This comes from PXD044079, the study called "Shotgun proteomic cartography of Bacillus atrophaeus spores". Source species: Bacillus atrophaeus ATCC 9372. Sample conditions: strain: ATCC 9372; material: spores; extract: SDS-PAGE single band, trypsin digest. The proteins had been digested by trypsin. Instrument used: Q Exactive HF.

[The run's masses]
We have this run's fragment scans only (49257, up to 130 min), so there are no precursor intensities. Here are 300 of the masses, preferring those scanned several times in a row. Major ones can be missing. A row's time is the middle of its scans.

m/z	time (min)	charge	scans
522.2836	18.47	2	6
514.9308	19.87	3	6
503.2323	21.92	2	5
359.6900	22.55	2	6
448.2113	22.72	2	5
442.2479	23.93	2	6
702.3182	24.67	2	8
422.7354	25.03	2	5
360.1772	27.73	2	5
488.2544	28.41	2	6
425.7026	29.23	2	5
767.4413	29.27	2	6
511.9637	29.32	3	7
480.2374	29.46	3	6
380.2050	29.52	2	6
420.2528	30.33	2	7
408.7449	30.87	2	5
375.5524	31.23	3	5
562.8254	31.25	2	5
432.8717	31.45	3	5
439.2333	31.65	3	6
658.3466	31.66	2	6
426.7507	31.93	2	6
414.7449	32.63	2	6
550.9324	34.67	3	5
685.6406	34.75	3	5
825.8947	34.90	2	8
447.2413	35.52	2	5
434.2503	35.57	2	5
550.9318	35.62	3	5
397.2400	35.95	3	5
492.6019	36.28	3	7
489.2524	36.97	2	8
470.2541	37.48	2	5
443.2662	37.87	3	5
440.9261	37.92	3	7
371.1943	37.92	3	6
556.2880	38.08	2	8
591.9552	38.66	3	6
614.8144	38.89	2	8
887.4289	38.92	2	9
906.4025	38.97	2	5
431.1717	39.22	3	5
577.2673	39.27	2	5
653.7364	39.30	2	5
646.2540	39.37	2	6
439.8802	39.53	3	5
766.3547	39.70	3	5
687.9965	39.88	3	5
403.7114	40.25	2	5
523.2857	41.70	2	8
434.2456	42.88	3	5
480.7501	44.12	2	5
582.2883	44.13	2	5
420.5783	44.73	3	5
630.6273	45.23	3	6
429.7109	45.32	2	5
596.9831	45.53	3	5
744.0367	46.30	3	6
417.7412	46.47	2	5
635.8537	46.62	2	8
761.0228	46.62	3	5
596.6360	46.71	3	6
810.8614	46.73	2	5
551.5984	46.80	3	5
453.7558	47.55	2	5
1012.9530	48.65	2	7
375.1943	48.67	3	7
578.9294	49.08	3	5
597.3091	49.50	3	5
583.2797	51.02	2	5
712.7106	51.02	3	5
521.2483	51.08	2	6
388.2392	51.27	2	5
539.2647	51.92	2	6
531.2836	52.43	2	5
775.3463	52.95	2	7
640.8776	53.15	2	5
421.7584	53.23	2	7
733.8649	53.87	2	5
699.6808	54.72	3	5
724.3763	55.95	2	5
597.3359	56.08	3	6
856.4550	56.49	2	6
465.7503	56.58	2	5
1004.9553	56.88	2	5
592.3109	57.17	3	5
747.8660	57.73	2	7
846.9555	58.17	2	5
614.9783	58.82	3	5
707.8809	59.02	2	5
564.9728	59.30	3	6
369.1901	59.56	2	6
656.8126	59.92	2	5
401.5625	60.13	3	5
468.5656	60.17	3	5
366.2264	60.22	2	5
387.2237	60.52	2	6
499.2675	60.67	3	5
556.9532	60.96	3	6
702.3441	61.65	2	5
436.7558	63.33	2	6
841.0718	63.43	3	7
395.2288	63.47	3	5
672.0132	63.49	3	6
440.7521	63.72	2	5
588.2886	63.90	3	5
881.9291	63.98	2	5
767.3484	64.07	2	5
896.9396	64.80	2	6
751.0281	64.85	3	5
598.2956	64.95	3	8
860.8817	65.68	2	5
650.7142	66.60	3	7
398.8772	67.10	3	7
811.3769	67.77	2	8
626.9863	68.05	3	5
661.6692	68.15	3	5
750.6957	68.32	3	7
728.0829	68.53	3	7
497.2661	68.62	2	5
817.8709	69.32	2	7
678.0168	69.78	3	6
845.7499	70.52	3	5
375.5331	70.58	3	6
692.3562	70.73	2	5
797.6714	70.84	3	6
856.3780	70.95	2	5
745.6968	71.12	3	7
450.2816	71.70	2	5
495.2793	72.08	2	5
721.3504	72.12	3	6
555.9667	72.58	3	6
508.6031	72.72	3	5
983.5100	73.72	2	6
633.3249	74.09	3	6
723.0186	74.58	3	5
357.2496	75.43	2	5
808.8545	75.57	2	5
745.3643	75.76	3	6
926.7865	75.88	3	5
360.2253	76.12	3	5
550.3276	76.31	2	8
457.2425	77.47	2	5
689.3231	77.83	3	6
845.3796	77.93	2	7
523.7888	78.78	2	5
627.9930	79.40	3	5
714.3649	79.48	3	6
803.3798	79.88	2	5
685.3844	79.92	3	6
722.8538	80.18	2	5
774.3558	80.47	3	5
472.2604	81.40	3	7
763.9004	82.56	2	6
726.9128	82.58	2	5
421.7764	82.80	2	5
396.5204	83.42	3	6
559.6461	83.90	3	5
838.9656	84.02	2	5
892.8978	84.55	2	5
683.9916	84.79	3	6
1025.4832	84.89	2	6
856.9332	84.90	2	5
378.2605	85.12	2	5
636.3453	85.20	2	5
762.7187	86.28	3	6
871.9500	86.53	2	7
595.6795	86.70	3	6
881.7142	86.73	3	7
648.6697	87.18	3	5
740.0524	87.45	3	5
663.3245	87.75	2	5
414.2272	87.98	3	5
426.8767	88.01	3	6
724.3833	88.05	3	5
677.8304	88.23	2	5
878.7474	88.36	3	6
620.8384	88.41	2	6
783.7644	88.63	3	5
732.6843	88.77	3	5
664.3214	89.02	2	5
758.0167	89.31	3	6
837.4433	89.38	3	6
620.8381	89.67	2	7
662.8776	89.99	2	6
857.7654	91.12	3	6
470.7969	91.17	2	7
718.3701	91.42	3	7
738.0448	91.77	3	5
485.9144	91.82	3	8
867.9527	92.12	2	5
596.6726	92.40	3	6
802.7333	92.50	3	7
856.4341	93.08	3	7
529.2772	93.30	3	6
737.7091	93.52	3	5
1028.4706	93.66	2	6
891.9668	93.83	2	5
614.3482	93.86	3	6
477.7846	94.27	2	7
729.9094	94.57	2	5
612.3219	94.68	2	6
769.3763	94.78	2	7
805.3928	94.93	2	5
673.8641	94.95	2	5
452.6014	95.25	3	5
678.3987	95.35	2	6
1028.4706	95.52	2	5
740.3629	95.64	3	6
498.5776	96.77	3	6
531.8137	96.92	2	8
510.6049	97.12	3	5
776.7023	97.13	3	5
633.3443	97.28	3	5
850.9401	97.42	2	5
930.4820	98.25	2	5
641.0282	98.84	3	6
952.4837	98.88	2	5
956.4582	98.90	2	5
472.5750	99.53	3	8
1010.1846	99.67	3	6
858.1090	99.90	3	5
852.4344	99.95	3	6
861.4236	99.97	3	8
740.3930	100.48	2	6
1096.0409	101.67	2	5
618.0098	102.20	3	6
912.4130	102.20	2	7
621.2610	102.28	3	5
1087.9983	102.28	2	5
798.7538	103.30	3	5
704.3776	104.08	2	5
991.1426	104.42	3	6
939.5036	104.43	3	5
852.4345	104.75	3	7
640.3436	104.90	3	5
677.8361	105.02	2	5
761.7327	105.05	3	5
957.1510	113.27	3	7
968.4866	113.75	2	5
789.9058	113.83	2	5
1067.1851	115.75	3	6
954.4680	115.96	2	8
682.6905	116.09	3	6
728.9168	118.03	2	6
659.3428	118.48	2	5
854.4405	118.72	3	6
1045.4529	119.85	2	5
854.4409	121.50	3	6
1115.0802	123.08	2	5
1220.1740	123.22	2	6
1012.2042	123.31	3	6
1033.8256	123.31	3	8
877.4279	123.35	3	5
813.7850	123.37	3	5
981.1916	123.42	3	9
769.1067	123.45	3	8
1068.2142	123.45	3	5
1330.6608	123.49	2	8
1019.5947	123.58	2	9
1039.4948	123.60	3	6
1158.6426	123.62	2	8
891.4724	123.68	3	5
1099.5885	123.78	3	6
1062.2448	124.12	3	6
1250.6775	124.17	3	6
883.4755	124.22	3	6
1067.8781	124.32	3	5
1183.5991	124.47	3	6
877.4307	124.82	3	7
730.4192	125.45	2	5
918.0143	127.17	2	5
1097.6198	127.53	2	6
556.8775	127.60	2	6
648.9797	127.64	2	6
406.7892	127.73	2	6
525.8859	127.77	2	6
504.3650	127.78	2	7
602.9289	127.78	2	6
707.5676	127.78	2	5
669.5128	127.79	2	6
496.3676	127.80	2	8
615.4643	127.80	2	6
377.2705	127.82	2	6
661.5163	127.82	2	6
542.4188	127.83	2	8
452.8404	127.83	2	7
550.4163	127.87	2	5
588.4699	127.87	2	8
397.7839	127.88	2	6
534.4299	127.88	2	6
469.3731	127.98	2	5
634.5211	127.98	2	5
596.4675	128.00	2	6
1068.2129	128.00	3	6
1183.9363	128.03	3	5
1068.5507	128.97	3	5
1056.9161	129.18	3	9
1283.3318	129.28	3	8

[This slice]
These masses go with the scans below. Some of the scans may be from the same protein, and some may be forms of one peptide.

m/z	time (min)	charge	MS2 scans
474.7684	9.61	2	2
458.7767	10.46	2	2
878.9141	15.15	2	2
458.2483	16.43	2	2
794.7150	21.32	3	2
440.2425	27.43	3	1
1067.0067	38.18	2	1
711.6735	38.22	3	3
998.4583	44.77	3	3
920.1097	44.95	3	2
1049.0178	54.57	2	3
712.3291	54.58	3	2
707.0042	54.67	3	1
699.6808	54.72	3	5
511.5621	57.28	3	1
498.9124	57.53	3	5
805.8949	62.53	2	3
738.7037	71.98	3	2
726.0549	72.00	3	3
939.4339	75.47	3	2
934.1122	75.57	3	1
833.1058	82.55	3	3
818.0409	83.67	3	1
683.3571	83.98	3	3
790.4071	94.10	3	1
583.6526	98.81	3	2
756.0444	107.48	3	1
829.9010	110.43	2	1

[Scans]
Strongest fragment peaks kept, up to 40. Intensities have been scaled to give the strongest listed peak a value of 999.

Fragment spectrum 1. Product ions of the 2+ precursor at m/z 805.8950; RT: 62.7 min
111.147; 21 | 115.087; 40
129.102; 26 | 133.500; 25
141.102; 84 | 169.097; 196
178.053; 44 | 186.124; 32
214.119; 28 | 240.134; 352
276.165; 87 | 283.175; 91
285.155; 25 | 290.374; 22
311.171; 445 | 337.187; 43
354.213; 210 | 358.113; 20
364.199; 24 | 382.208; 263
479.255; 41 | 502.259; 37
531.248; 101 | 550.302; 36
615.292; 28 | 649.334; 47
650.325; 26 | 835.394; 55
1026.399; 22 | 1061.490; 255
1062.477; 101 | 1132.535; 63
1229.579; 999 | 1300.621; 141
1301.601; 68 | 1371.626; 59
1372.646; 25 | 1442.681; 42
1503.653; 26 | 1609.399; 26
Fragment assignments: y2 +TR (276.165); y4 +PE (502.259); y5 +F (649.334); y7 +GE (835.394); y9 +PE (1061.490); y9++ (531.248); y10 +A (1132.535); y11 +P (1229.579); y11++ (615.292); y12 +A (1300.621); y14 +AA (1442.681); b2 +PA (169.097); b3 +A (240.134); b4 +A (311.171); b5 +A (382.208); b6 +P (479.255); b7 +A (550.302); b5-H2O (364.199); a2 (141.102); a4 (283.175); a5 (354.213); AAA internal (214.119); AAAA internal (285.155); APAP internal (337.187)
Suggested sequence: PAAAAPAPEGEFPETR
How sure: very strong, 99%
Alternatives: none in contention

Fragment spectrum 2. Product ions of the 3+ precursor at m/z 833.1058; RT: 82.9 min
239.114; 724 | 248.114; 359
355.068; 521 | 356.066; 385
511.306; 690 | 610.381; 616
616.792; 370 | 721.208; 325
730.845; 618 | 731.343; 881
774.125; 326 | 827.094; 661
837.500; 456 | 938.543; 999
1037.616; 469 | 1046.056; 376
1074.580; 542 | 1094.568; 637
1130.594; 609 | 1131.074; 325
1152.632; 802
Fragment assignments: y4 (511.306); y5 +V (610.381); y7 +NL (837.500); y8 +T (938.543); y9 +V (1037.616); y10 +D (1152.632); y18++ (1046.056); y19++ +P (1094.568); b2 +HT (239.114); b11++ (616.792); b13++ +ID (730.845); prec-H2O+++ (827.094); b13++ isotope (731.343)
Suggested sequence: HTAPHVTLMDEIDVTNLVAHRK
How sure: strong, 90%
Alternatives: none in contention

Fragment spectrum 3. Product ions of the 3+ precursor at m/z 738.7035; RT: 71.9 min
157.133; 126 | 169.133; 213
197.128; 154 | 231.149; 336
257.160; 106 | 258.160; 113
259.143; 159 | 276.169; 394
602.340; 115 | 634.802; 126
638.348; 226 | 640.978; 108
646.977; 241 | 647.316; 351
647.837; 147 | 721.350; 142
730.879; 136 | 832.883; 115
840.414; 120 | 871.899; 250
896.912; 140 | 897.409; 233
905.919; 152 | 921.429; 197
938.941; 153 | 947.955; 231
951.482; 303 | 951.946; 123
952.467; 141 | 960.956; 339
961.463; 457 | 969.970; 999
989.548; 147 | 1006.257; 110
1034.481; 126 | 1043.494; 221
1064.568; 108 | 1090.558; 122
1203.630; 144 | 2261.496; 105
Fragment assignments: y5 (602.340); y15++ (871.899); y16++ +V (921.429); y17++ +P (969.970); y17+++ (646.977); y18++ +F (1043.494); b2 +KF (276.169); b18++ (1034.481); y2-H2O (257.160); y17-H2O++ (960.956); b2-H2O (258.160); b2-NH3 (259.143); b17-H2O++ (961.463); PV-CO internal (169.133); PV internal (197.128); y17+++ isotope (647.316)
Suggested sequence: KFPVLNTSIDDKTDEVVQK plus a calcium ion in place of two protons (+37.947 Da), site not determined
How sure: weak, 40%
Alternatives: none in contention

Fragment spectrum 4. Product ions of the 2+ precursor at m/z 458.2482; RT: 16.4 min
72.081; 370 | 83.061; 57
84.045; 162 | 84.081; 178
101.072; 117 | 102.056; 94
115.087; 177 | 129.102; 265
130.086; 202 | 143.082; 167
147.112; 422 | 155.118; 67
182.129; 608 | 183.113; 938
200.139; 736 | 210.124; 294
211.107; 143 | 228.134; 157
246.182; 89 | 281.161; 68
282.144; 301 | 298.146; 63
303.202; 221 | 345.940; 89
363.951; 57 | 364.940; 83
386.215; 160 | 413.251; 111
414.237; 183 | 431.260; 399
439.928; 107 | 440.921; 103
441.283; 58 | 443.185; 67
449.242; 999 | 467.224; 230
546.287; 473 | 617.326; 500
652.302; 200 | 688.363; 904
Fragment assignments: y1 +K (147.112); y2 +V (246.182); y3 +G (303.202); y4 +Q (431.260); y5 +D (546.287); y6 +A (617.326); y7 +A (688.363); b2 +QV (228.134); y1-H2O (129.102); y1-NH3 (130.086); y4-H2O (413.251); y4-NH3 (414.237); b2-H2O (210.124); b2-NH3 (211.107); b3-H2O (281.161); b3-NH3 (282.144); b5-H2O (467.224); b7-H2O (652.302); a1 (101.072); a2 (200.139); prec-H2O++ (449.242); AA-CO internal (115.087); AA internal (143.082); immonium V (72.081); immonium Q-NH3 (84.045); immonium K-NH3 (84.081)
Suggested sequence: QVAADQGVK
How sure: very strong, 99%
Alternatives: none in contention

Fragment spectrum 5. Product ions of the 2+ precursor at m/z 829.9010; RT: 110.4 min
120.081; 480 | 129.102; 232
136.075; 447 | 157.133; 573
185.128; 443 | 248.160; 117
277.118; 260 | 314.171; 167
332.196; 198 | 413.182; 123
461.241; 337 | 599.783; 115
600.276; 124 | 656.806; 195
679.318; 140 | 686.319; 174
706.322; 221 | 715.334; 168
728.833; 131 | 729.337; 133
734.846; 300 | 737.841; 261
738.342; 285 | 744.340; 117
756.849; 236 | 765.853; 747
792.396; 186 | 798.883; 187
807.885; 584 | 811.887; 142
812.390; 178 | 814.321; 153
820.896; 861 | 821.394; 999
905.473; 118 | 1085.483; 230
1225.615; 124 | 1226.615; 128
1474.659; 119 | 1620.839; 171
Fragment assignments: y2 +TK (248.160); y10 (1085.483); y11++ +I (599.783); y13 +FE (1474.659); y13++ (737.841); b2 +AI (185.128); b3 +F (332.196); b4 +E (461.241); b7 +ISD[Cation:Ca] (814.321); y1-H2O (129.102); y13-H2O++ (728.833); y13-NH3++ (729.337); a2 (157.133); prec-H2O++ (820.896); prec-NH3++ (821.394); FE internal (277.118); immonium F (120.081); y13++ isotope (738.342)
Suggested sequence: AIFEISDEINGLATK plus a calcium ion in place of two protons (+37.947 Da), site not determined
How sure: weak, 40%
Alternatives: none in contention

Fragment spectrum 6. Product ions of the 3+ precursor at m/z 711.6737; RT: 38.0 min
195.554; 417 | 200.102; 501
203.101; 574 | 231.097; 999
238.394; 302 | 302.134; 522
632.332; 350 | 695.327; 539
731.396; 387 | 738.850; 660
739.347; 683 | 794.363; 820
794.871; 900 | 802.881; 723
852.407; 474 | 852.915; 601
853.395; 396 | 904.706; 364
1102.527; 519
Fragment assignments: y5 (632.332); y6 +V (731.396); y10 (1102.527); y13++ +TGE (695.327); y14++ +S (738.850); y15++ +Q (802.881); y16++ +V (852.407); b2 +TE (231.097); b3 +A (302.134); y15-NH3++ (794.363); a2 (203.101); AQ internal (200.102); y14++ isotope (739.347); y15-NH3++ isotope (794.871); y16++ isotope (852.915)
Suggested sequence: TEAQVQSTGEAGQDVAKEER
How sure: strong, 90%
Alternatives: none in contention

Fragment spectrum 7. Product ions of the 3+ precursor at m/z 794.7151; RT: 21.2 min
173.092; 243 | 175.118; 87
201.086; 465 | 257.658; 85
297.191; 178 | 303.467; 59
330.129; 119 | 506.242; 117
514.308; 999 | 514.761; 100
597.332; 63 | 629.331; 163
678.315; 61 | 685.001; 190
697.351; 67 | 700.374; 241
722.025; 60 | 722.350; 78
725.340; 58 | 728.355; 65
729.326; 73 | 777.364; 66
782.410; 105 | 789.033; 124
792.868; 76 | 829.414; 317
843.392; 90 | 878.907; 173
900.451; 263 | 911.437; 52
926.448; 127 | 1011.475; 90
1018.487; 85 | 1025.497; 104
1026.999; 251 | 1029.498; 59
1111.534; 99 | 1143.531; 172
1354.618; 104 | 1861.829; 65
Fragment assignments: y1 +R (175.118); y4 +PNK (514.308); y4++ (257.658); y5 +D (629.331); y6 +A (700.374); y7 +E (829.414); y8 +A (900.451); y9++ +Q (514.761); y10 +D (1143.531); y15++ (792.868); y16++ +T (843.392); y17++ +A (878.907); y20++ +PAK (1026.999); y20+++ (685.001); b2 +AE (201.086); b3 +E (330.129); b7 (697.351); b10 +TGA (926.448); b12 +GQ (1111.534); b14 +QD (1354.618); b16++ +QA (777.364); y9-NH3 (1011.475); y9-NH3++ (506.242); y20-NH3++ (1018.487); a2 (173.092); prec-NH3+++ (789.033); PAK internal (297.191)
Suggested sequence: AEEPAKATGAGQQDQAEADPNKR
How sure: very strong, 99%
Alternatives: none in contention

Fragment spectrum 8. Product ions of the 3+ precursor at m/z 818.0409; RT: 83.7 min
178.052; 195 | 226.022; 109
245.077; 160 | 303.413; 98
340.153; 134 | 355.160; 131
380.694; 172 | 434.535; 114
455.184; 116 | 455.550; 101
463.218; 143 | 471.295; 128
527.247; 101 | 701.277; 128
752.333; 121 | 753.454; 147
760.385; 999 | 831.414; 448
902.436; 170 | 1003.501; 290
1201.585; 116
Fragment assignments: y7 (760.385); y7++ (380.694); y8 +A (831.414); y10 +TA (1003.501); b2 +ED (245.077); b3-H2O (340.153); b4-H2O (455.184); PQE internal (355.160); IDSF internal (463.218); PQETA internal (527.247)
Suggested sequence: EDIDSFVNGGASQETAAPQETASK
How sure: weak, 60%
Alternatives: none in contention

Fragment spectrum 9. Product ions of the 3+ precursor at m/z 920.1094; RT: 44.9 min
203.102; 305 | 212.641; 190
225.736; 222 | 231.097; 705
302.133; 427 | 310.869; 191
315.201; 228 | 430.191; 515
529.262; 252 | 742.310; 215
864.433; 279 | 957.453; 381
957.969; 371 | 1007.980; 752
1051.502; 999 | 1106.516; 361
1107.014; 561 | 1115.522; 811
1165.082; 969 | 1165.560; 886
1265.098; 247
Relative to scan 6, this peptide measures about 625.31 Da heavier. Shared peaks include scan 6's b2 and b3. Shifted by that mass, divided by the ion's charge: that scan's y13++ to 1007.980 (y19++ here), y14++ to 1051.502 (y20++ here), y15++ to 1115.522 (y21++ here), y16++ to 1165.082 (y22++ here).
Fragment assignments: y3 +PAK (315.201); y16++ (864.433); y18++ +GE (957.453); y19++ +T (1007.980); y20++ +S (1051.502); y21++ +Q (1115.522); y22++ +V (1165.082); b2 +TE (231.097); b3 +A (302.133); b4 +Q (430.191); b5 +V (529.262); y21-H2O++ (1106.516); y21-NH3++ (1107.014); a2 (203.102)
Suggested sequence: TEAQVQSTGEAGQDVAKEERAEEPAK
How sure: strong, 90%
Alternatives: none in contention

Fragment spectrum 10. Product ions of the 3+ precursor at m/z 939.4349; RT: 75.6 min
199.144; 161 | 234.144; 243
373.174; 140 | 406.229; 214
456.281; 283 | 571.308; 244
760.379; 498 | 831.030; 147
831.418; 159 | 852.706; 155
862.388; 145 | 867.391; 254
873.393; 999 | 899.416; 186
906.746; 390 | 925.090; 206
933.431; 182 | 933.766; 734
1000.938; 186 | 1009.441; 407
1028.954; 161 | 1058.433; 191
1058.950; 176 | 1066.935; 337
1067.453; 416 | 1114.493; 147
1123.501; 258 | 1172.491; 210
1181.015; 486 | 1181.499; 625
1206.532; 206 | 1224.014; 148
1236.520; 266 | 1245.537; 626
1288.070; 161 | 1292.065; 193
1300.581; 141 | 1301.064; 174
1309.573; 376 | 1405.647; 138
Fragment assignments: y2 +SK (234.144); y4 +TA (406.229); y7 +PQE (760.379); y8 +A (831.418); y21++ (1066.935); y22++ +I (1123.501); y23++ +D (1181.015); y24++ +E (1245.537); y25++ +K (1309.573); y25+++ (873.393); b2 +VV (199.144); b4 +KE (456.281); b5 +D (571.308); b20++ (1028.954); b25++ (1292.065); y21-NH3++ (1058.433); y22-H2O++ (1114.493); y23-NH3++ (1172.491); y24-H2O++ (1236.520); y25-H2O++ (1300.581); y25-NH3++ (1301.064); prec-H2O+++ (933.431); prec-NH3+++ (933.766); KED internal (373.174)
Suggested sequence: VVKEDIDSFVNGGASQETAAPQETASK with a calcium ion in place of two protons (+37.947 Da); the site is not settled
How sure: weak, 40%
Alternatives: none in contention

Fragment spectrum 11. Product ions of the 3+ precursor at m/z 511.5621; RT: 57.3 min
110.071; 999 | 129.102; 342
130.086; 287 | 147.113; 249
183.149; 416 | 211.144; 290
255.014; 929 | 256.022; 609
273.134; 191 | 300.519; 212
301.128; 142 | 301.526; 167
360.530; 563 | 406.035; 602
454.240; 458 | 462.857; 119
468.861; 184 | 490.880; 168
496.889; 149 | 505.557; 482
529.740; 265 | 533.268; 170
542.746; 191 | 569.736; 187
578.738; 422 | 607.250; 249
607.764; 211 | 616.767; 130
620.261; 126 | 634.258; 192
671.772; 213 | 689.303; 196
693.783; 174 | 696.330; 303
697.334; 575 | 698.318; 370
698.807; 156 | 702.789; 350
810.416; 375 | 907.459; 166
Fragment assignments: nothing assigned
Suggested sequence: no confident match

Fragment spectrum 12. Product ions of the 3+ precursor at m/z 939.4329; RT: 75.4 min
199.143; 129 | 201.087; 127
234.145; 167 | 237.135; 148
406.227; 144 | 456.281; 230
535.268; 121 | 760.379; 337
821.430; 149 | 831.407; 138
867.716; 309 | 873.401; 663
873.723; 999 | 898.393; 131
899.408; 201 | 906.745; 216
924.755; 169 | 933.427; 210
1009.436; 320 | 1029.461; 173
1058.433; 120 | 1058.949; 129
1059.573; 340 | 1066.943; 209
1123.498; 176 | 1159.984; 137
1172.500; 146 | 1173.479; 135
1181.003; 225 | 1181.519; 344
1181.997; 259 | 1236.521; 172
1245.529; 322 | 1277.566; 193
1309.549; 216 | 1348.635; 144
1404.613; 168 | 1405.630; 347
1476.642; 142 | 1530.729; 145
Fragment assignments: y2 +SK (234.145); y4 +TA (406.227); y5 +E (535.268); y7 +PQ (760.379); y8 +A (831.407); y20++ (1009.436); y21++ +D (1066.943); y22++ +I (1123.498); y23++ +D (1181.003); y24++ +E (1245.529); b2 +VV (199.143); b4 +KE (456.281); y21-NH3++ (1058.433); y23-NH3++ (1172.500); y24-H2O++ (1236.521); b17-H2O++ (898.393); prec-H2O+++ (933.427)
Suggested sequence: VVKEDIDSFVNGGASQETAAPQETASK plus a calcium ion in place of two protons (+37.947 Da), site not determined
How sure: weak, 40%
Alternatives: none in contention

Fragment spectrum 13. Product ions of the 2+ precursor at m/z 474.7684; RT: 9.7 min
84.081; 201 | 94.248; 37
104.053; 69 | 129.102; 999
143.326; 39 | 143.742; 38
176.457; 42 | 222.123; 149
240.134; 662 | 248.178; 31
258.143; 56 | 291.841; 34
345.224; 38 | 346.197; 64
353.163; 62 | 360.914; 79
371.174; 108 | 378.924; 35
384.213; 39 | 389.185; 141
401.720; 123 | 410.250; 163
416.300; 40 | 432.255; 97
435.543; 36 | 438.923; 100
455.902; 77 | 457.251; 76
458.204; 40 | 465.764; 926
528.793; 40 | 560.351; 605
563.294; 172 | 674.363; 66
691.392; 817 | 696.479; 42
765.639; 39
Fragment assignments: y3 +IRK (416.300); y5 +SG (560.351); y6 +M (691.392); y6++ (346.197); y7++ +K (410.250); b2 +EK (258.143); b3 +M (389.185); b7++ (401.720); y1-H2O (129.102); y6-NH3 (674.363); b2-H2O (240.134); b3-H2O (371.174); b4-H2O (458.204); prec-H2O++ (465.764); immonium K-NH3 (84.081); immonium M (104.053)
Suggested sequence: EKMSGIRK
How sure: very strong, 99%
Alternatives: none in contention

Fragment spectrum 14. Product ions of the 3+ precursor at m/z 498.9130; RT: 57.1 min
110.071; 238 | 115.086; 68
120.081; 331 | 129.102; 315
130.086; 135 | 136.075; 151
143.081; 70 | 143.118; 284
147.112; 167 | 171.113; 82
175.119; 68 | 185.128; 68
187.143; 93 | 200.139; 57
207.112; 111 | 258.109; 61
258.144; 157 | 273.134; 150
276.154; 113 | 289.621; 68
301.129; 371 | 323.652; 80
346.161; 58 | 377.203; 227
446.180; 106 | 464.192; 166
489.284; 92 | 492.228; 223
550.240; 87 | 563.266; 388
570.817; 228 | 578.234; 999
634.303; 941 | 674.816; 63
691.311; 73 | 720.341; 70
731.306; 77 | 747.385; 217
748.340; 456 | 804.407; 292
Fragment assignments: y1 +K (147.112); y2 +E (276.154); y3 +T (377.203); y4 +D (492.228); y5 +A (563.266); y6 +A (634.303); y7 +I (747.385); y8 +G (804.407); b2 +HY (301.129); b3 +Y (464.192); b4 +N (578.234); b4++ (289.621); b5++ +I (346.161); b6 +G (748.340); b12++ (674.816); y1-H2O (129.102); y1-NH3 (130.086); y2-H2O (258.144); b3-H2O (446.180); b6-NH3 (731.306); a2 (273.134); a4 (550.240); a6 (720.341); AA-CO internal (115.086); AA internal (143.081); IG-CO internal (143.118); IG internal (171.113); IA internal (185.128); AAD internal (258.109); immonium H (110.071); immonium Y (136.075)
Suggested sequence: HYYNIGIAADTEK
How sure: very strong, 99%
Alternatives: none in contention

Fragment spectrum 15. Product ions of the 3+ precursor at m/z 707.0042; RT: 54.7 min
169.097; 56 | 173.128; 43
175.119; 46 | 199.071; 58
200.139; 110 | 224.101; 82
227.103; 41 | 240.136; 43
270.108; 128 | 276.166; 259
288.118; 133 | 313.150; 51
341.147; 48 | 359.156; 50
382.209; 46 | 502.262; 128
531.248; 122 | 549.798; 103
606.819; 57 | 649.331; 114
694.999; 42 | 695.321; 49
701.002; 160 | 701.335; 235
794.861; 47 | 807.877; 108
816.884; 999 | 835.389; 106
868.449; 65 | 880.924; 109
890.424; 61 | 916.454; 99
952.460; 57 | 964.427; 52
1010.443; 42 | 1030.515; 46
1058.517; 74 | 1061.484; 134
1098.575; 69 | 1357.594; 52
Fragment assignments: nothing assigned
Suggested sequence: no peptide assigned

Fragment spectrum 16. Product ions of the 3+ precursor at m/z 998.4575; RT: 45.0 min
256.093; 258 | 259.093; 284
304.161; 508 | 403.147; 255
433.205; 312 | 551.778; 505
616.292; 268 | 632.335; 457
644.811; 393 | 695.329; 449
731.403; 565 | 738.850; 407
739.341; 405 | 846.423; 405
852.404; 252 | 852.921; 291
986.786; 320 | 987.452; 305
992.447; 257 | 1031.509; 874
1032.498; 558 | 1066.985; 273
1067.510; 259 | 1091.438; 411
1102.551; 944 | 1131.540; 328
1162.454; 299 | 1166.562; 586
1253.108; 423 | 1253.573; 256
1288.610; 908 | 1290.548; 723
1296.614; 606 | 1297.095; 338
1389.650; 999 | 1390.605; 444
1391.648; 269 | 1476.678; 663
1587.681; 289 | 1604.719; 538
Compared with scan 6, the neutral mass is about 860.35 Da heavier. The peaks in common include that scan's y5, y6, y10, y13++, y14++ and y16++. Moved by the same mass: scan 6's b2 to 1091.438 (b11 here).
Fragment assignments: y2 +ER (304.161); y3 +E (433.205); y5 +AK (632.335); y6 +V (731.403); y7 +D (846.423); y9 +GQ (1031.509); y10 +A (1102.551); y10++ (551.778); y11++ +E (616.292); y12 +G (1288.610); y12++ (644.811); y13 +T (1389.650); y13++ (695.329); y14 +S (1476.678); y14++ (738.850); y16++ +VQ (852.404); y22++ (1166.562); b4 (403.147); b11 (1091.438); b13 +AQ (1290.548); b16 +VQS (1604.719); b3-H2O (256.093); b16-NH3 (1587.681); prec-H2O+++ (992.447); EE internal (259.093)
Suggested sequence: GSEESGDAKTEAQVQSTGEAGQDVAKEER
How sure: very strong, 99%
Alternatives: none in contention

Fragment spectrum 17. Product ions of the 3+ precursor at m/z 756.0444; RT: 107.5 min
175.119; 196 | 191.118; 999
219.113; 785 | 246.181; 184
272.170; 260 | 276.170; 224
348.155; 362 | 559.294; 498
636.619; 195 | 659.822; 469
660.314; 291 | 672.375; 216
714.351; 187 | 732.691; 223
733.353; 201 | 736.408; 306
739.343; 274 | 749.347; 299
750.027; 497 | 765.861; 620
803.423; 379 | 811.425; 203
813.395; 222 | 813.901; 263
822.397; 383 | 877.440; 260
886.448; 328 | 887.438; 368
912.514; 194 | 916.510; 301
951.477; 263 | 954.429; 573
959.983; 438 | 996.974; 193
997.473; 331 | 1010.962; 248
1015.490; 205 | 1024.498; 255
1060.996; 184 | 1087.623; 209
Fragment assignments: y2 +VK (246.181); y7 (811.425); y12++ (659.822); y14++ +PD (765.861); y15++ +L (822.397); y16++ +K (886.448); y17++ +F (959.983); y18++ +E (1024.498); b2 +AF (219.113); b3 +E (348.155); b6 +FKL (736.408); b17++ (954.429); b18++ +I (1010.962); y15-H2O++ (813.395); y15-NH3++ (813.901); y16-H2O++ (877.440); y17-NH3++ (951.477); y18-H2O++ (1015.490); a2 (191.118); prec-H2O+++ (750.027); FK internal (276.170)
Suggested sequence: AFEFKLPDIGEGIHEGEIVK, carrying a potassium ion in place of a proton (+37.956 Da) at an undetermined site
How sure: weak, 40%
Alternatives: none in contention

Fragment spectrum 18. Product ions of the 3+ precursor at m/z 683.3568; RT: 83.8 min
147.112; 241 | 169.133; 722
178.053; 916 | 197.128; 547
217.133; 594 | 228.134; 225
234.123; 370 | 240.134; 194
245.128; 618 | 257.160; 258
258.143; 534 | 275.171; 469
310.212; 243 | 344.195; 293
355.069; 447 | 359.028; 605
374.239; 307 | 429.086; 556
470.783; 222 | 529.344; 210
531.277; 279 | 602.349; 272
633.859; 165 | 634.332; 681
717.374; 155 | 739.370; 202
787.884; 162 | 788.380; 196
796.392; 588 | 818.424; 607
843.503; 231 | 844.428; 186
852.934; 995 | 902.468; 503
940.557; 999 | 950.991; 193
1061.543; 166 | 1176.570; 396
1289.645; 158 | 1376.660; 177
Fragment assignments: y1 +K (147.112); y2 +Q (275.171); y3 +V (374.239); y5 +EV (602.349); y6 +D (717.374); y7 +T (818.424); y9 +DK (1061.543); y9++ (531.277); y10 +D (1176.570); y11 +I (1289.645); y13++ +TS (739.370); y14++ +N (796.392); y15++ +L (852.934); y16++ +V (902.468); y17++ +P (950.991); y17+++ (634.332); b2 +FP (245.128); b3 +V (344.195); b14++ (788.380); y2-H2O (257.160); y2-NH3 (258.143); y14-NH3++ (787.884); y15-NH3++ (844.428); a2 (217.133); PV-CO internal (169.133); PV internal (197.128); LN internal (228.134); PVL internal (310.212)
Suggested sequence: FPVLNTSIDDKTDEVVQK
How sure: very strong, 99%
Alternatives: none in contention

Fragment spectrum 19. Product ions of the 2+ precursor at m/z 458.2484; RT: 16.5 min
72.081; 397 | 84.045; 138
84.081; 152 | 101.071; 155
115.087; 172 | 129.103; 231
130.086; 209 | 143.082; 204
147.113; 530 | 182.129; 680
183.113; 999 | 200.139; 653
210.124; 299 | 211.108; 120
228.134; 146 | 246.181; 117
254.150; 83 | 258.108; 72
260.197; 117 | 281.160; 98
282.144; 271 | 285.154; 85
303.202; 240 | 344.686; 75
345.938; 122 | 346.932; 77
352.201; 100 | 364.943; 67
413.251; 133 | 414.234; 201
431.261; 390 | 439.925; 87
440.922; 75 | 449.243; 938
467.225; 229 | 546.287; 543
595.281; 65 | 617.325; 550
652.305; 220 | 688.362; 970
The same precursor as scan 4 and at about the same time. Shared peaks include that scan's b2, y1, y2, y3, y4, y5, y6 and y7.
Fragment assignments: y1 +K (147.113); y2 +V (246.181); y3 +G (303.202); y4 +Q (431.261); y5 +D (546.287); y6 +A (617.325); y7 +A (688.362); y7++ (344.686); b2 +QV (228.134); y1-H2O (129.103); y1-NH3 (130.086); y4-H2O (413.251); y4-NH3 (414.234); b2-H2O (210.124); b2-NH3 (211.108); b3-H2O (281.160); b3-NH3 (282.144); b4-H2O (352.201); b5-H2O (467.225); b6-H2O (595.281); b7-H2O (652.305); a1 (101.071); a2 (200.139); prec-H2O++ (449.243); AA-CO internal (115.087); AA internal (143.082); AAD internal (258.108); QGV internal (285.154); immonium V (72.081); immonium Q-NH3 (84.045); immonium K-NH3 (84.081)
Suggested sequence: QVAADQGVK
How sure: very strong, 99%
Alternatives: none in contention

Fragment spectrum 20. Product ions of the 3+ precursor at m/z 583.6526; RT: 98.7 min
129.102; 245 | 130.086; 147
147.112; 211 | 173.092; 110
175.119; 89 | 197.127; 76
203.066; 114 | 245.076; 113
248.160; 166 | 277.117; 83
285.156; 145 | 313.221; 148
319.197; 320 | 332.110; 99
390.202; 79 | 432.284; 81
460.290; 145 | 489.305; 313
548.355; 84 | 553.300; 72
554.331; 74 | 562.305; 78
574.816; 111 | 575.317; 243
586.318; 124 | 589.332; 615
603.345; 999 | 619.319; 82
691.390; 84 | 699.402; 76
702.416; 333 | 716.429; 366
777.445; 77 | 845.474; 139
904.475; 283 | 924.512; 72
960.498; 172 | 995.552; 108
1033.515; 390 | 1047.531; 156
Fragment assignments: y1 +K (147.112); y2 +T (248.160); y3 +A (319.197); y4 +L (432.284); y5 +G (489.305); y6 +N (603.345); y7 +I (716.429); y8 +E (845.474); y9 +D (960.498); y10 +S (1047.531); b3 +KAI (313.221); b4 +F (460.290); b5 +E (589.332); b6 +I (702.416); b8 +SD (904.475); b9 +E (1033.515); y1-H2O (129.102); y1-NH3 (130.086); y6-NH3 (586.318); y7-NH3 (699.402); AT internal (173.092); SD internal (203.066); DE internal (245.076); FE internal (277.117); ING internal (285.156); SDE internal (332.110); IFE internal (390.202)
Suggested sequence: KAIFEISDEINGLATK
How sure: very strong, 99%
Alternatives: none in contention

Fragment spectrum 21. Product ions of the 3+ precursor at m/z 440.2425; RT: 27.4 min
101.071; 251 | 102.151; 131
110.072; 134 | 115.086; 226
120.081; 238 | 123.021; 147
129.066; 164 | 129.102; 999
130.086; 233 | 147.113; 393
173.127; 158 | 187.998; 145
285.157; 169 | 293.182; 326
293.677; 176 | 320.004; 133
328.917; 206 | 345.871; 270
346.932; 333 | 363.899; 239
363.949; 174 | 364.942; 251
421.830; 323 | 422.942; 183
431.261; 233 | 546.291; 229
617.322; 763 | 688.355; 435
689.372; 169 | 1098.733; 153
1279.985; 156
Relative to scan 19, this peptide measures about 403.22 Da heavier. Recurring here: that scan's y1, y4, y5, y6 and y7.
Fragment assignments: y1 +K (147.113); y4 +QGV (431.261); y5 +D (546.291); y6 +A (617.322); y7 +A (688.355); y1-H2O (129.102); y1-NH3 (130.086); a1 (101.071); QGV internal (285.157); immonium F (120.081)
Suggested sequence: QFKQVAADQGVK
How sure: strong, 90%
Alternatives: none in contention

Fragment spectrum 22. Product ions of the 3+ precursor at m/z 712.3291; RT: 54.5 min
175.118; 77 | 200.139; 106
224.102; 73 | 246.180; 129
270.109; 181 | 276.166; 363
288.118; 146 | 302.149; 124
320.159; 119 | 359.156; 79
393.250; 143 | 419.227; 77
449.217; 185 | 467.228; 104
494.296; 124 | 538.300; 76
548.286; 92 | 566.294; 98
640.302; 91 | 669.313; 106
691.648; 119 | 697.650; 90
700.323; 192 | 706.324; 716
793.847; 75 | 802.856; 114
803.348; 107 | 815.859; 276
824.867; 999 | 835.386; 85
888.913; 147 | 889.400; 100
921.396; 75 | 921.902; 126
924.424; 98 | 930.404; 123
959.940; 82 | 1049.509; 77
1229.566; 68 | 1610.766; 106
Fragment assignments: y1 +R (175.118); y2 +T (276.166); y7 (835.386); y16++ (824.867); y17++ +K (888.913); y18++ +A (924.424); y19++ +A (959.940); y19+++ (640.302); y20+++ +S (669.313); b3 +ESA (288.118); b4 +A (359.156); b19++ (930.404); y16-H2O++ (815.859); b3-H2O (270.109); b6-H2O (566.294); b19-H2O++ (921.396); b19-NH3++ (921.902); prec-H2O+++ (706.324); AK internal (200.139)
Suggested sequence: ESAAKPAAAAPAPEGEFPETR and a calcium ion in place of two protons (+37.947 Da), position not fixed by the fragments
How sure: weak, 40%
Alternatives: none in contention

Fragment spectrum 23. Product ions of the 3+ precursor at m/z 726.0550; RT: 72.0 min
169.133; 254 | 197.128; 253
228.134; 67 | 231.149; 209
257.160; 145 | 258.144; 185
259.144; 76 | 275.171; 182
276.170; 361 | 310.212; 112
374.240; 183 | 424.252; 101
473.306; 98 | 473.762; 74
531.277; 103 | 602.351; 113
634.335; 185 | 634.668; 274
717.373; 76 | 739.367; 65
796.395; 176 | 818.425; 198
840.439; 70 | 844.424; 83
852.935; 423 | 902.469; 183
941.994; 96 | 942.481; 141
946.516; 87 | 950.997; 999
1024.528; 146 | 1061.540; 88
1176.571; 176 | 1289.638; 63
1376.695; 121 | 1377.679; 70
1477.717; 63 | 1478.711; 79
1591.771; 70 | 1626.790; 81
Relative to scan 18, this peptide measures about 128.09 Da heavier. The peaks in common include scan 18's y10, y11, y13++, y14++, y15++, y16++, y17++ and y17+++.
Fragment assignments: y2 +QK (275.171); y3 +V (374.240); y4 +V (473.306); y5 +E (602.351); y6 +D (717.373); y7 +T (818.425); y8 +K (946.516); y8++ (473.762); y9 +D (1061.540); y9++ (531.277); y10 +D (1176.571); y11 +I (1289.638); y12 +S (1376.695); y13 +T (1477.717); y13++ (739.367); y14 +N (1591.771); y14++ (796.395); y15++ +L (852.935); y16++ +V (902.469); y17++ +P (950.997); y17+++ (634.335); y18++ +F (1024.528); b2 +KF (276.170); y2-H2O (257.160); y2-NH3 (258.144); y15-NH3++ (844.424); y17-H2O++ (941.994); b2-NH3 (259.144); b4-NH3++ (228.134); b17-H2O++ (942.481); PV-CO internal (169.133); PV internal (197.128); PVL internal (310.212); PVLN internal (424.252); y17+++ isotope (634.668); y13 isotope (1478.711)
Suggested sequence: KFPVLNTSIDDKTDEVVQK
How sure: very strong, 99%
Alternatives: none in contention

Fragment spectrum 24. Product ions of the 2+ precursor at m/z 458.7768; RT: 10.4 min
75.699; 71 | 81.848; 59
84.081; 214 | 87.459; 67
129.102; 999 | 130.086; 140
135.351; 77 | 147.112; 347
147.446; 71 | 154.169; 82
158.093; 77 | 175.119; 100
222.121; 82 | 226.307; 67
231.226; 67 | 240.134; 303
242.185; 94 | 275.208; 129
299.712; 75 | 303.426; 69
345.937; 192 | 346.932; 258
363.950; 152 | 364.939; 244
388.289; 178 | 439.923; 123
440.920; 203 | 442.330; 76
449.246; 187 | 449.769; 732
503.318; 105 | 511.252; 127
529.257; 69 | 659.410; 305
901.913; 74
Fragment assignments: y1 +K (147.112); y2 +K (275.208); y3 +I (388.289); y4 +D (503.318); y6 +GV (659.410); b5 (529.257); y1-H2O (129.102); y1-NH3 (130.086); b2-H2O (240.134); b5-H2O (511.252); prec-H2O++ (449.769); immonium K-NH3 (84.081)
Suggested sequence: EKGVDIKK
How sure: very strong, 99%
Alternatives: none in contention

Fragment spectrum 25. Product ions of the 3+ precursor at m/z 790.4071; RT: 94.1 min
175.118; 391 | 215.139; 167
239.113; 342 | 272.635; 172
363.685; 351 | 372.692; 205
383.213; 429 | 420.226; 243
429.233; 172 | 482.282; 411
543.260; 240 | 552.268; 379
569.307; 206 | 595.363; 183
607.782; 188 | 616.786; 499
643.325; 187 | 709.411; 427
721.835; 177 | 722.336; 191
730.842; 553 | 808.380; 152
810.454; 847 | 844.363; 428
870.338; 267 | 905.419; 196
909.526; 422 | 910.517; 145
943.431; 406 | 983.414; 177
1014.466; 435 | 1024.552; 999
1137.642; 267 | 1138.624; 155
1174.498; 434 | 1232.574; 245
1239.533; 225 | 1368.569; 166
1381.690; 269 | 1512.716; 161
Relative to scan 2, the neutral mass is about 128.10 Da lighter. Recurring here: scan 2's b2, b11++ and b13++. Moved by the same mass: that scan's y4 to 383.213 (y3 here), y5 to 482.282 (y4 here), y7 to 709.411 (y6 here), y8 to 810.454 (y7 here), y9 to 909.526 (y8 here).
Fragment assignments: y1 +R (175.118); y3 +AH (383.213); y4 +V (482.282); y5 +L (595.363); y6 +N (709.411); y7 +T (810.454); y8 +V (909.526); y9 +D (1024.552); y10 +I (1137.642); y12 +DE (1381.690); b2 +HT (239.113); b5++ +APH (272.635); b6 +V (643.325); b7++ +T (372.692); b8++ +L (429.233); b10++ +MD (552.268); b11 +E (1232.574); b11++ (616.786); b13++ +ID (730.842); b7-H2O++ (363.685); b8-H2O++ (420.226); b10-H2O++ (543.260); b11-H2O++ (607.782); b13-H2O++ (721.835); TL internal (215.139); b13-H2O++ isotope (722.336)
Suggested sequence: HTAPHVTLMDEIDVTNLVAHR
How sure: very strong, 99%
Alternatives: none in contention
Probable co-eluting peptide: GVSYC[Carbamidomethyl]AVC[Carbamidomethyl]DGAFFK (2+), giving y5 (569.307); y7 (844.363); y8 (943.431); y9 (1014.466); y10 (1174.498)

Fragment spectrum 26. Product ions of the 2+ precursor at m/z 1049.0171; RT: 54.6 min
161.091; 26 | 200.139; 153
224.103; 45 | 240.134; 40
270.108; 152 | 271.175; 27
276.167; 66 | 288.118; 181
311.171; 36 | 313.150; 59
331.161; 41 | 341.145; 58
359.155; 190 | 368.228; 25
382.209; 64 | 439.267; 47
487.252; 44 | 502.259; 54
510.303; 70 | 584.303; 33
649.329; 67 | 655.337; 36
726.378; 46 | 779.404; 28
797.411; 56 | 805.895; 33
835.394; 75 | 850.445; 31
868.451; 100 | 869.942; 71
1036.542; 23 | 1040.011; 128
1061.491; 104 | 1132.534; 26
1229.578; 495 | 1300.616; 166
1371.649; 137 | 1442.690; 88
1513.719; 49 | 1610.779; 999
Relative to scan 1, the neutral mass is about 486.24 Da heavier. The peaks in common include that scan's y4, y5, y7, y9, y10, y11, y12 and y14. Moved by the same mass: scan 1's b2 to 655.337 (b7 here), b3 to 726.378 (b8 here), b4 to 797.411 (b9 here), b5 to 868.451 (b10 here), b7 to 1036.542 (b12 here).
Fragment assignments: y2 +TR (276.167); y4 +PE (502.259); y5 +F (649.329); y7 +GE (835.394); y9 +PE (1061.491); y10 +A (1132.534); y11 +P (1229.578); y12 +A (1300.616); y13 +A (1371.649); y14 +A (1442.690); y15 +A (1513.719); y16 +P (1610.779); y16++ (805.895); y17++ +K (869.942); b3 +ESA (288.118); b4 +A (359.155); b5 +K (487.252); b6 +P (584.303); b7 +A (655.337); b8 +A (726.378); b9 +A (797.411); b10 +A (868.451); b12 +PA (1036.542); b3-H2O (270.108); b4-H2O (341.145); b9-H2O (779.404); b10-H2O (850.445); a4 (331.161); prec-H2O++ (1040.011); AK internal (200.139); PAA internal (240.134); AAK internal (271.175); PAAA internal (311.171); AAKP internal (368.228); PAAAA internal (382.209)
Suggested sequence: ESAAKPAAAAPAPEGEFPETR
How sure: very strong, 99%
Alternatives: none in contention

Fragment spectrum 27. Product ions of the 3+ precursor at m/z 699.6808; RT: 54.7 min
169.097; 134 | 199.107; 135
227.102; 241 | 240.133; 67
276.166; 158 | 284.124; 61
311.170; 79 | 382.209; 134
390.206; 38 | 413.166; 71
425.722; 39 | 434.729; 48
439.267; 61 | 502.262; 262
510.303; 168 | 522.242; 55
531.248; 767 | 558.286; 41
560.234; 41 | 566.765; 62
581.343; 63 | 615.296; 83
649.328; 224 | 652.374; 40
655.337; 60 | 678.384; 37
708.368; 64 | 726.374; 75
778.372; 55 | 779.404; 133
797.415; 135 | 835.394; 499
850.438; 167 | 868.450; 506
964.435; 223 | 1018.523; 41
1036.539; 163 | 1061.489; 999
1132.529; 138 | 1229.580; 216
The same neutral mass as scan 26, at another charge and at about the same time. Recurring here: scan 26's b12, y2, y4, y5, y7, y9, y10 and y11.
Fragment assignments: y2 +TR (276.166); y4 +PE (502.262); y5 +F (649.328); y6 +E (778.372); y7 +G (835.394); y8 +E (964.435); y9 +P (1061.489); y9++ (531.248); y10 +A (1132.529); y10++ (566.765); y11 +P (1229.580); y11++ (615.296); b7 (655.337); b8 +A (726.374); b9 +A (797.415); b10 +A (868.450); b10++ (434.729); b12 +PA (1036.539); y9-H2O++ (522.242); b8-H2O (708.368); b9-H2O (779.404); b9-H2O++ (390.206); b10-H2O (850.438); b10-H2O++ (425.722); b12-H2O (1018.523); PA internal (169.097); PE-CO internal (199.107); PE internal (227.102); PAA internal (240.133); PEG internal (284.124); PAAA internal (311.170); PAAAA internal (382.209); PEGE internal (413.166); PEGEF internal (560.234)
Suggested sequence: ESAAKPAAAAPAPEGEFPETR
How sure: very strong, 99%
Alternatives: none in contention

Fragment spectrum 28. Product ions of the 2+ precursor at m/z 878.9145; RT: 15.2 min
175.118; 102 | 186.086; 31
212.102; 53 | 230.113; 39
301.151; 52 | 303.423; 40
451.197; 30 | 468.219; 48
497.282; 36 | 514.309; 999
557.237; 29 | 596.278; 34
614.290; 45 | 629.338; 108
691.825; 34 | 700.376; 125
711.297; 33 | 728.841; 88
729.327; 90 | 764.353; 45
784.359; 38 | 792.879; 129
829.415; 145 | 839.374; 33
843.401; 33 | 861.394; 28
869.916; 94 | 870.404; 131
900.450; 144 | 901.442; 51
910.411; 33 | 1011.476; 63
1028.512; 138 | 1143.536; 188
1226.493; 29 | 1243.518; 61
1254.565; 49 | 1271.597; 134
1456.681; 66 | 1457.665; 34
Against scan 7, this peptide measures about 625.31 Da lighter. Shared peaks include that scan's y4, y5, y6, y7, y8, y10, y15++ and y16++.
Fragment assignments: y1 +R (175.118); y4 +PNK (514.309); y5 +D (629.338); y6 +A (700.376); y7 +E (829.415); y8 +A (900.450); y9 +Q (1028.512); y10 +D (1143.536); y11 +Q (1271.597); y13 +GQ (1456.681); y13++ (728.841); y14++ +A (764.353); y15++ +G (792.879); y16++ +T (843.401); b3 +ATG (230.113); b4 +A (301.151); b7 +GQQ (614.290); b13 (1243.518); y4-NH3 (497.282); y9-NH3 (1011.476); y11-NH3 (1254.565); y12-NH3++ (691.825); y15-NH3++ (784.359); b3-H2O (212.102); b6-H2O (468.219); b7-H2O (596.278); b8-H2O (711.297); b9-H2O (839.374); b10-H2O (910.411); b13-NH3 (1226.493); prec-H2O++ (869.916); prec-NH3++ (870.404); GQ internal (186.086)
Suggested sequence: ATGAGQQDQAEADPNKR
How sure: very strong, 99%
Alternatives: none in contention

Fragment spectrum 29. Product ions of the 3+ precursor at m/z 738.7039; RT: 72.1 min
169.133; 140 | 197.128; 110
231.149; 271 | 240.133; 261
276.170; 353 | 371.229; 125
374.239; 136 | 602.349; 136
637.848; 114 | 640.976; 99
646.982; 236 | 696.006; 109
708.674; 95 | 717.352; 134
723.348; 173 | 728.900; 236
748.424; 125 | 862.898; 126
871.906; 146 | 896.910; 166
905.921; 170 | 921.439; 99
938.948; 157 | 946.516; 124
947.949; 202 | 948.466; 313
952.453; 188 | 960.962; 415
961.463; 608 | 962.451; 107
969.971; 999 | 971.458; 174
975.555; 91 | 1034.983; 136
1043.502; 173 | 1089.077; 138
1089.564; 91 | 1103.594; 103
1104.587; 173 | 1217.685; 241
Fragment assignments: y3 +VQK (374.239); y5 +EV (602.349); y8 +KTD (946.516); y15++ (871.906); y16++ +V (921.439); y17++ +P (969.971); y17+++ (646.982); y18++ +F (1043.502); y18+++ (696.006); b2 +KF (276.170); y17-H2O++ (960.962); y18-NH3++ (1034.983); b17-H2O++ (961.463); PV-CO internal (169.133); PV internal (197.128)
Suggested sequence: KFPVLNTSIDDKTDEVVQK plus a calcium ion in place of two protons (+37.947 Da), site not determined
How sure: weak, 40%
Alternatives: none in contention

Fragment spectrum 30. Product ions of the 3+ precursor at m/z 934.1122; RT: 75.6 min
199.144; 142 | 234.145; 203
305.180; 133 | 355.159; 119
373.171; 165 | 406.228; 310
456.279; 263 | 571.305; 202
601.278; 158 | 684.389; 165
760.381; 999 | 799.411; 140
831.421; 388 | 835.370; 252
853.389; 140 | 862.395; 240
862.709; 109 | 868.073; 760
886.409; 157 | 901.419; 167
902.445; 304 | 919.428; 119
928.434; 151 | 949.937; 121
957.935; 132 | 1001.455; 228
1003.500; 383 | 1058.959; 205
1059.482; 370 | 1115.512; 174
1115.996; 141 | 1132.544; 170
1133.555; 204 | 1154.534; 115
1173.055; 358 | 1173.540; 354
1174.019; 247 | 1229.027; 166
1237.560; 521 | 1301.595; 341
Fragment assignments: y2 +SK (234.145); y3 +A (305.180); y4 +T (406.228); y7 +PQE (760.381); y8 +A (831.421); y9 +A (902.445); y10 +T (1003.500); y11 +E[Cation:Na] (1154.534); y19++ (957.935); y20++ +S (1001.455); y21++ +D (1058.959); y22++ +I (1115.512); y24++ +ED (1237.560); y25++ +K (1301.595); b2 +VV (199.144); b4 +KE (456.279); b5 +D (571.305); b6 +I (684.389); b7 +D (799.411); b18++ (949.937); y24-NH3++ (1229.027); prec-NH3+++ (928.434); PQE internal (355.159); KED internal (373.171)
Suggested sequence: VVKEDIDSFVNGGASQETAAPQETASK with a sodium ion in place of a proton (+21.982 Da) (unlocalised)
How sure: strong, 90%
Alternatives: none in contention

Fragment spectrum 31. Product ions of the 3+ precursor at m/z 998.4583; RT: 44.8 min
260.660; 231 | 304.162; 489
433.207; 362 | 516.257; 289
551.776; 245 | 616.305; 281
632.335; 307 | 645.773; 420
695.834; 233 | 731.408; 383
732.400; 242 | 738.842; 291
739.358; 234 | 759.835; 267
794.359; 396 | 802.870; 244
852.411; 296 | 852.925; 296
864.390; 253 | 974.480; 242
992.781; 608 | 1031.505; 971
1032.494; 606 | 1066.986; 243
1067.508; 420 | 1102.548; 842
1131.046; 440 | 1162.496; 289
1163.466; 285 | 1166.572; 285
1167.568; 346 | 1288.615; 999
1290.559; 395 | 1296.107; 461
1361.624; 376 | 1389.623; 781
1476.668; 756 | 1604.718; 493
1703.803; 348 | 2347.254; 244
Same precursor as scan 16 and at about the same time. Shared peaks include scan 16's y10, y10++, y11++, y12, y14, y14++, y16++ and y22++.
Fragment assignments: y2 +ER (304.162); y3 +E (433.207); y5 +AK (632.335); y6 +V (731.408); y8 +QD (974.480); y9 +G (1031.505); y9++ (516.257); y10 +A (1102.548); y10++ (551.776); y11++ +E (616.305); y12 +G (1288.615); y14 +ST (1476.668); y14++ (738.842); y16 +VQ (1703.803); y16++ (852.411); y20++ (1066.986); y21++ +K (1131.046); y22++ +A (1166.572); y25++ +SGD (1296.107); b12 (1162.496); b13 +Q (1290.559); b13++ (645.773); b14 +V (1389.623); b16 +QS (1604.718); b16++ (802.870); y15-NH3++ (794.359); a14 (1361.624); prec-NH3+++ (992.781)
Suggested sequence: GSEESGDAKTEAQVQSTGEAGQDVAKEER
How sure: very strong, 99%
Alternatives: none in contention

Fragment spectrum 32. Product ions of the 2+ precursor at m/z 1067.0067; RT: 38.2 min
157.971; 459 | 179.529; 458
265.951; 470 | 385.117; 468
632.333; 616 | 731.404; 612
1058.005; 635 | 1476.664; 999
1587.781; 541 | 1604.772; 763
Compared with scan 16, the neutral mass is about 860.35 Da lighter. Recurring here: that scan's y5, y6 and y14.
Fragment assignments: y5 (632.333); y6 +V (731.404); y14 (1476.664); y15 +Q (1604.772); prec-H2O++ (1058.005)
Suggested sequence: TEAQVQSTGEAGQDVAKEER
How sure: weak, 60%
Alternatives: none in contention

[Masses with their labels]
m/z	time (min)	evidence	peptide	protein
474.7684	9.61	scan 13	EKMSGIRK	Dihydrolipoamide acetyltransferase component of pyruvate dehydrogenase complex (A0ABM5LW19)
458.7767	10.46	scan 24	EKGVDIKK	Dihydrolipoamide acetyltransferase component of pyruvate dehydrogenase complex (A0ABM5LW19)
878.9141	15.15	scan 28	ATGAGQQDQAEADPNKR	Dihydrolipoamide acetyltransferase component of pyruvate dehydrogenase complex (A0ABM5LW19)
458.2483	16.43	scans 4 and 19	QVAADQGVK	Dihydrolipoamide acetyltransferase component of pyruvate dehydrogenase complex (A0ABM5LW19)
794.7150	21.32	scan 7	AEEPAKATGAGQQDQAEADPNKR	Dihydrolipoamide acetyltransferase component of pyruvate dehydrogenase complex (A0ABM5LW19)
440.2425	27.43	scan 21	QFKQVAADQGVK	Dihydrolipoamide acetyltransferase component of pyruvate dehydrogenase complex (A0ABM5LW19)
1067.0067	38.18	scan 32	TEAQVQSTGEAGQDVAKEER (uncertain)	Dihydrolipoamide acetyltransferase component of pyruvate dehydrogenase complex (A0ABM5LW19), if the peptide is right
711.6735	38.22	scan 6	TEAQVQSTGEAGQDVAKEER	Dihydrolipoamide acetyltransferase component of pyruvate dehydrogenase complex (A0ABM5LW19)
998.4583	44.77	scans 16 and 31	GSEESGDAKTEAQVQSTGEAGQDVAKEER	Dihydrolipoamide acetyltransferase component of pyruvate dehydrogenase complex (A0ABM5LW19)
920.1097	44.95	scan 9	TEAQVQSTGEAGQDVAKEERAEEPAK	Dihydrolipoamide acetyltransferase component of pyruvate dehydrogenase complex (A0ABM5LW19)
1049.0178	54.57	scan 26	ESAAKPAAAAPAPEGEFPETR	Dihydrolipoamide acetyltransferase component of pyruvate dehydrogenase complex (A0ABM5LW19)
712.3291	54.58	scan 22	ESAAKPAAAAPAPEGEFPETR and a calcium ion in place of two protons (+37.947 Da), position not fixed by the fragments (only a guess)	Dihydrolipoamide acetyltransferase component of pyruvate dehydrogenase complex (A0ABM5LW19), if the peptide is right
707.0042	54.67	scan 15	unlabelled	-
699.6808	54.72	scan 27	ESAAKPAAAAPAPEGEFPETR	Dihydrolipoamide acetyltransferase component of pyruvate dehydrogenase complex (A0ABM5LW19)
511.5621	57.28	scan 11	unlabelled	-
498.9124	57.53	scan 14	HYYNIGIAADTEK	Dihydrolipoamide acetyltransferase component of pyruvate dehydrogenase complex (A0ABM5LW19)
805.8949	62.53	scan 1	PAAAAPAPEGEFPETR	Dihydrolipoamide acetyltransferase component of pyruvate dehydrogenase complex (A0ABM5LW19)
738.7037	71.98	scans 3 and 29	KFPVLNTSIDDKTDEVVQK, carrying a calcium ion in place of two protons (+37.947 Da) at an undetermined site (only a guess)	Dihydrolipoamide acetyltransferase component of pyruvate dehydrogenase complex (A0ABM5LW19), if the peptide is right
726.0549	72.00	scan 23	KFPVLNTSIDDKTDEVVQK	Dihydrolipoamide acetyltransferase component of pyruvate dehydrogenase complex (A0ABM5LW19)
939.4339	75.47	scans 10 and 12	VVKEDIDSFVNGGASQETAAPQETASK and a calcium ion in place of two protons (+37.947 Da), position not fixed by the fragments (only a guess)	Dihydrolipoamide acetyltransferase component of pyruvate dehydrogenase complex (A0ABM5LW19), if the peptide is right
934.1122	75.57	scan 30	VVKEDIDSFVNGGASQETAAPQETASK plus a sodium ion in place of a proton (+21.982 Da), site not determined	Dihydrolipoamide acetyltransferase component of pyruvate dehydrogenase complex (A0ABM5LW19)
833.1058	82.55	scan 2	HTAPHVTLMDEIDVTNLVAHRK	Dihydrolipoamide acetyltransferase component of pyruvate dehydrogenase complex (A0ABM5LW19)
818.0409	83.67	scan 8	EDIDSFVNGGASQETAAPQETASK (uncertain)	Dihydrolipoamide acetyltransferase component of pyruvate dehydrogenase complex (A0ABM5LW19), if the peptide is right
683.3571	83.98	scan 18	FPVLNTSIDDKTDEVVQK	Dihydrolipoamide acetyltransferase component of pyruvate dehydrogenase complex (A0ABM5LW19)
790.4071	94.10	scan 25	HTAPHVTLMDEIDVTNLVAHR	Dihydrolipoamide acetyltransferase component of pyruvate dehydrogenase complex (A0ABM5LW19)
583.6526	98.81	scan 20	KAIFEISDEINGLATK	Dihydrolipoamide acetyltransferase component of pyruvate dehydrogenase complex (A0ABM5LW19)
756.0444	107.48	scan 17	AFEFKLPDIGEGIHEGEIVK and a potassium ion in place of a proton (+37.956 Da), position not fixed by the fragments (only a guess)	Dihydrolipoamide acetyltransferase component of pyruvate dehydrogenase complex (A0ABM5LW19), if the peptide is right
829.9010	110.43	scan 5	AIFEISDEINGLATK, carrying a calcium ion in place of two protons (+37.947 Da) at an undetermined site (only a guess)	Dihydrolipoamide acetyltransferase component of pyruvate dehydrogenase complex (A0ABM5LW19), if the peptide is right

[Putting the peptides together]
- Scans 1, 2, 4, 6, 7, 9, 13, 14, 16, 18, 19, 20, 21, 23, 24, 25, 26, 27, 28, 30 and 31: 18 peptides of Dihydrolipoamide acetyltransferase component of pyruvate dehydrogenase complex (BATR1942_05070, A0ABM5LW19). These scans cover residues 88-139, 152-159, 169-224, 235-268, 285-316 and 329-344 of its 444 residues. Scans 3, 5, 8, 10, 12, 17, 22, 29 and 32 may belong here too.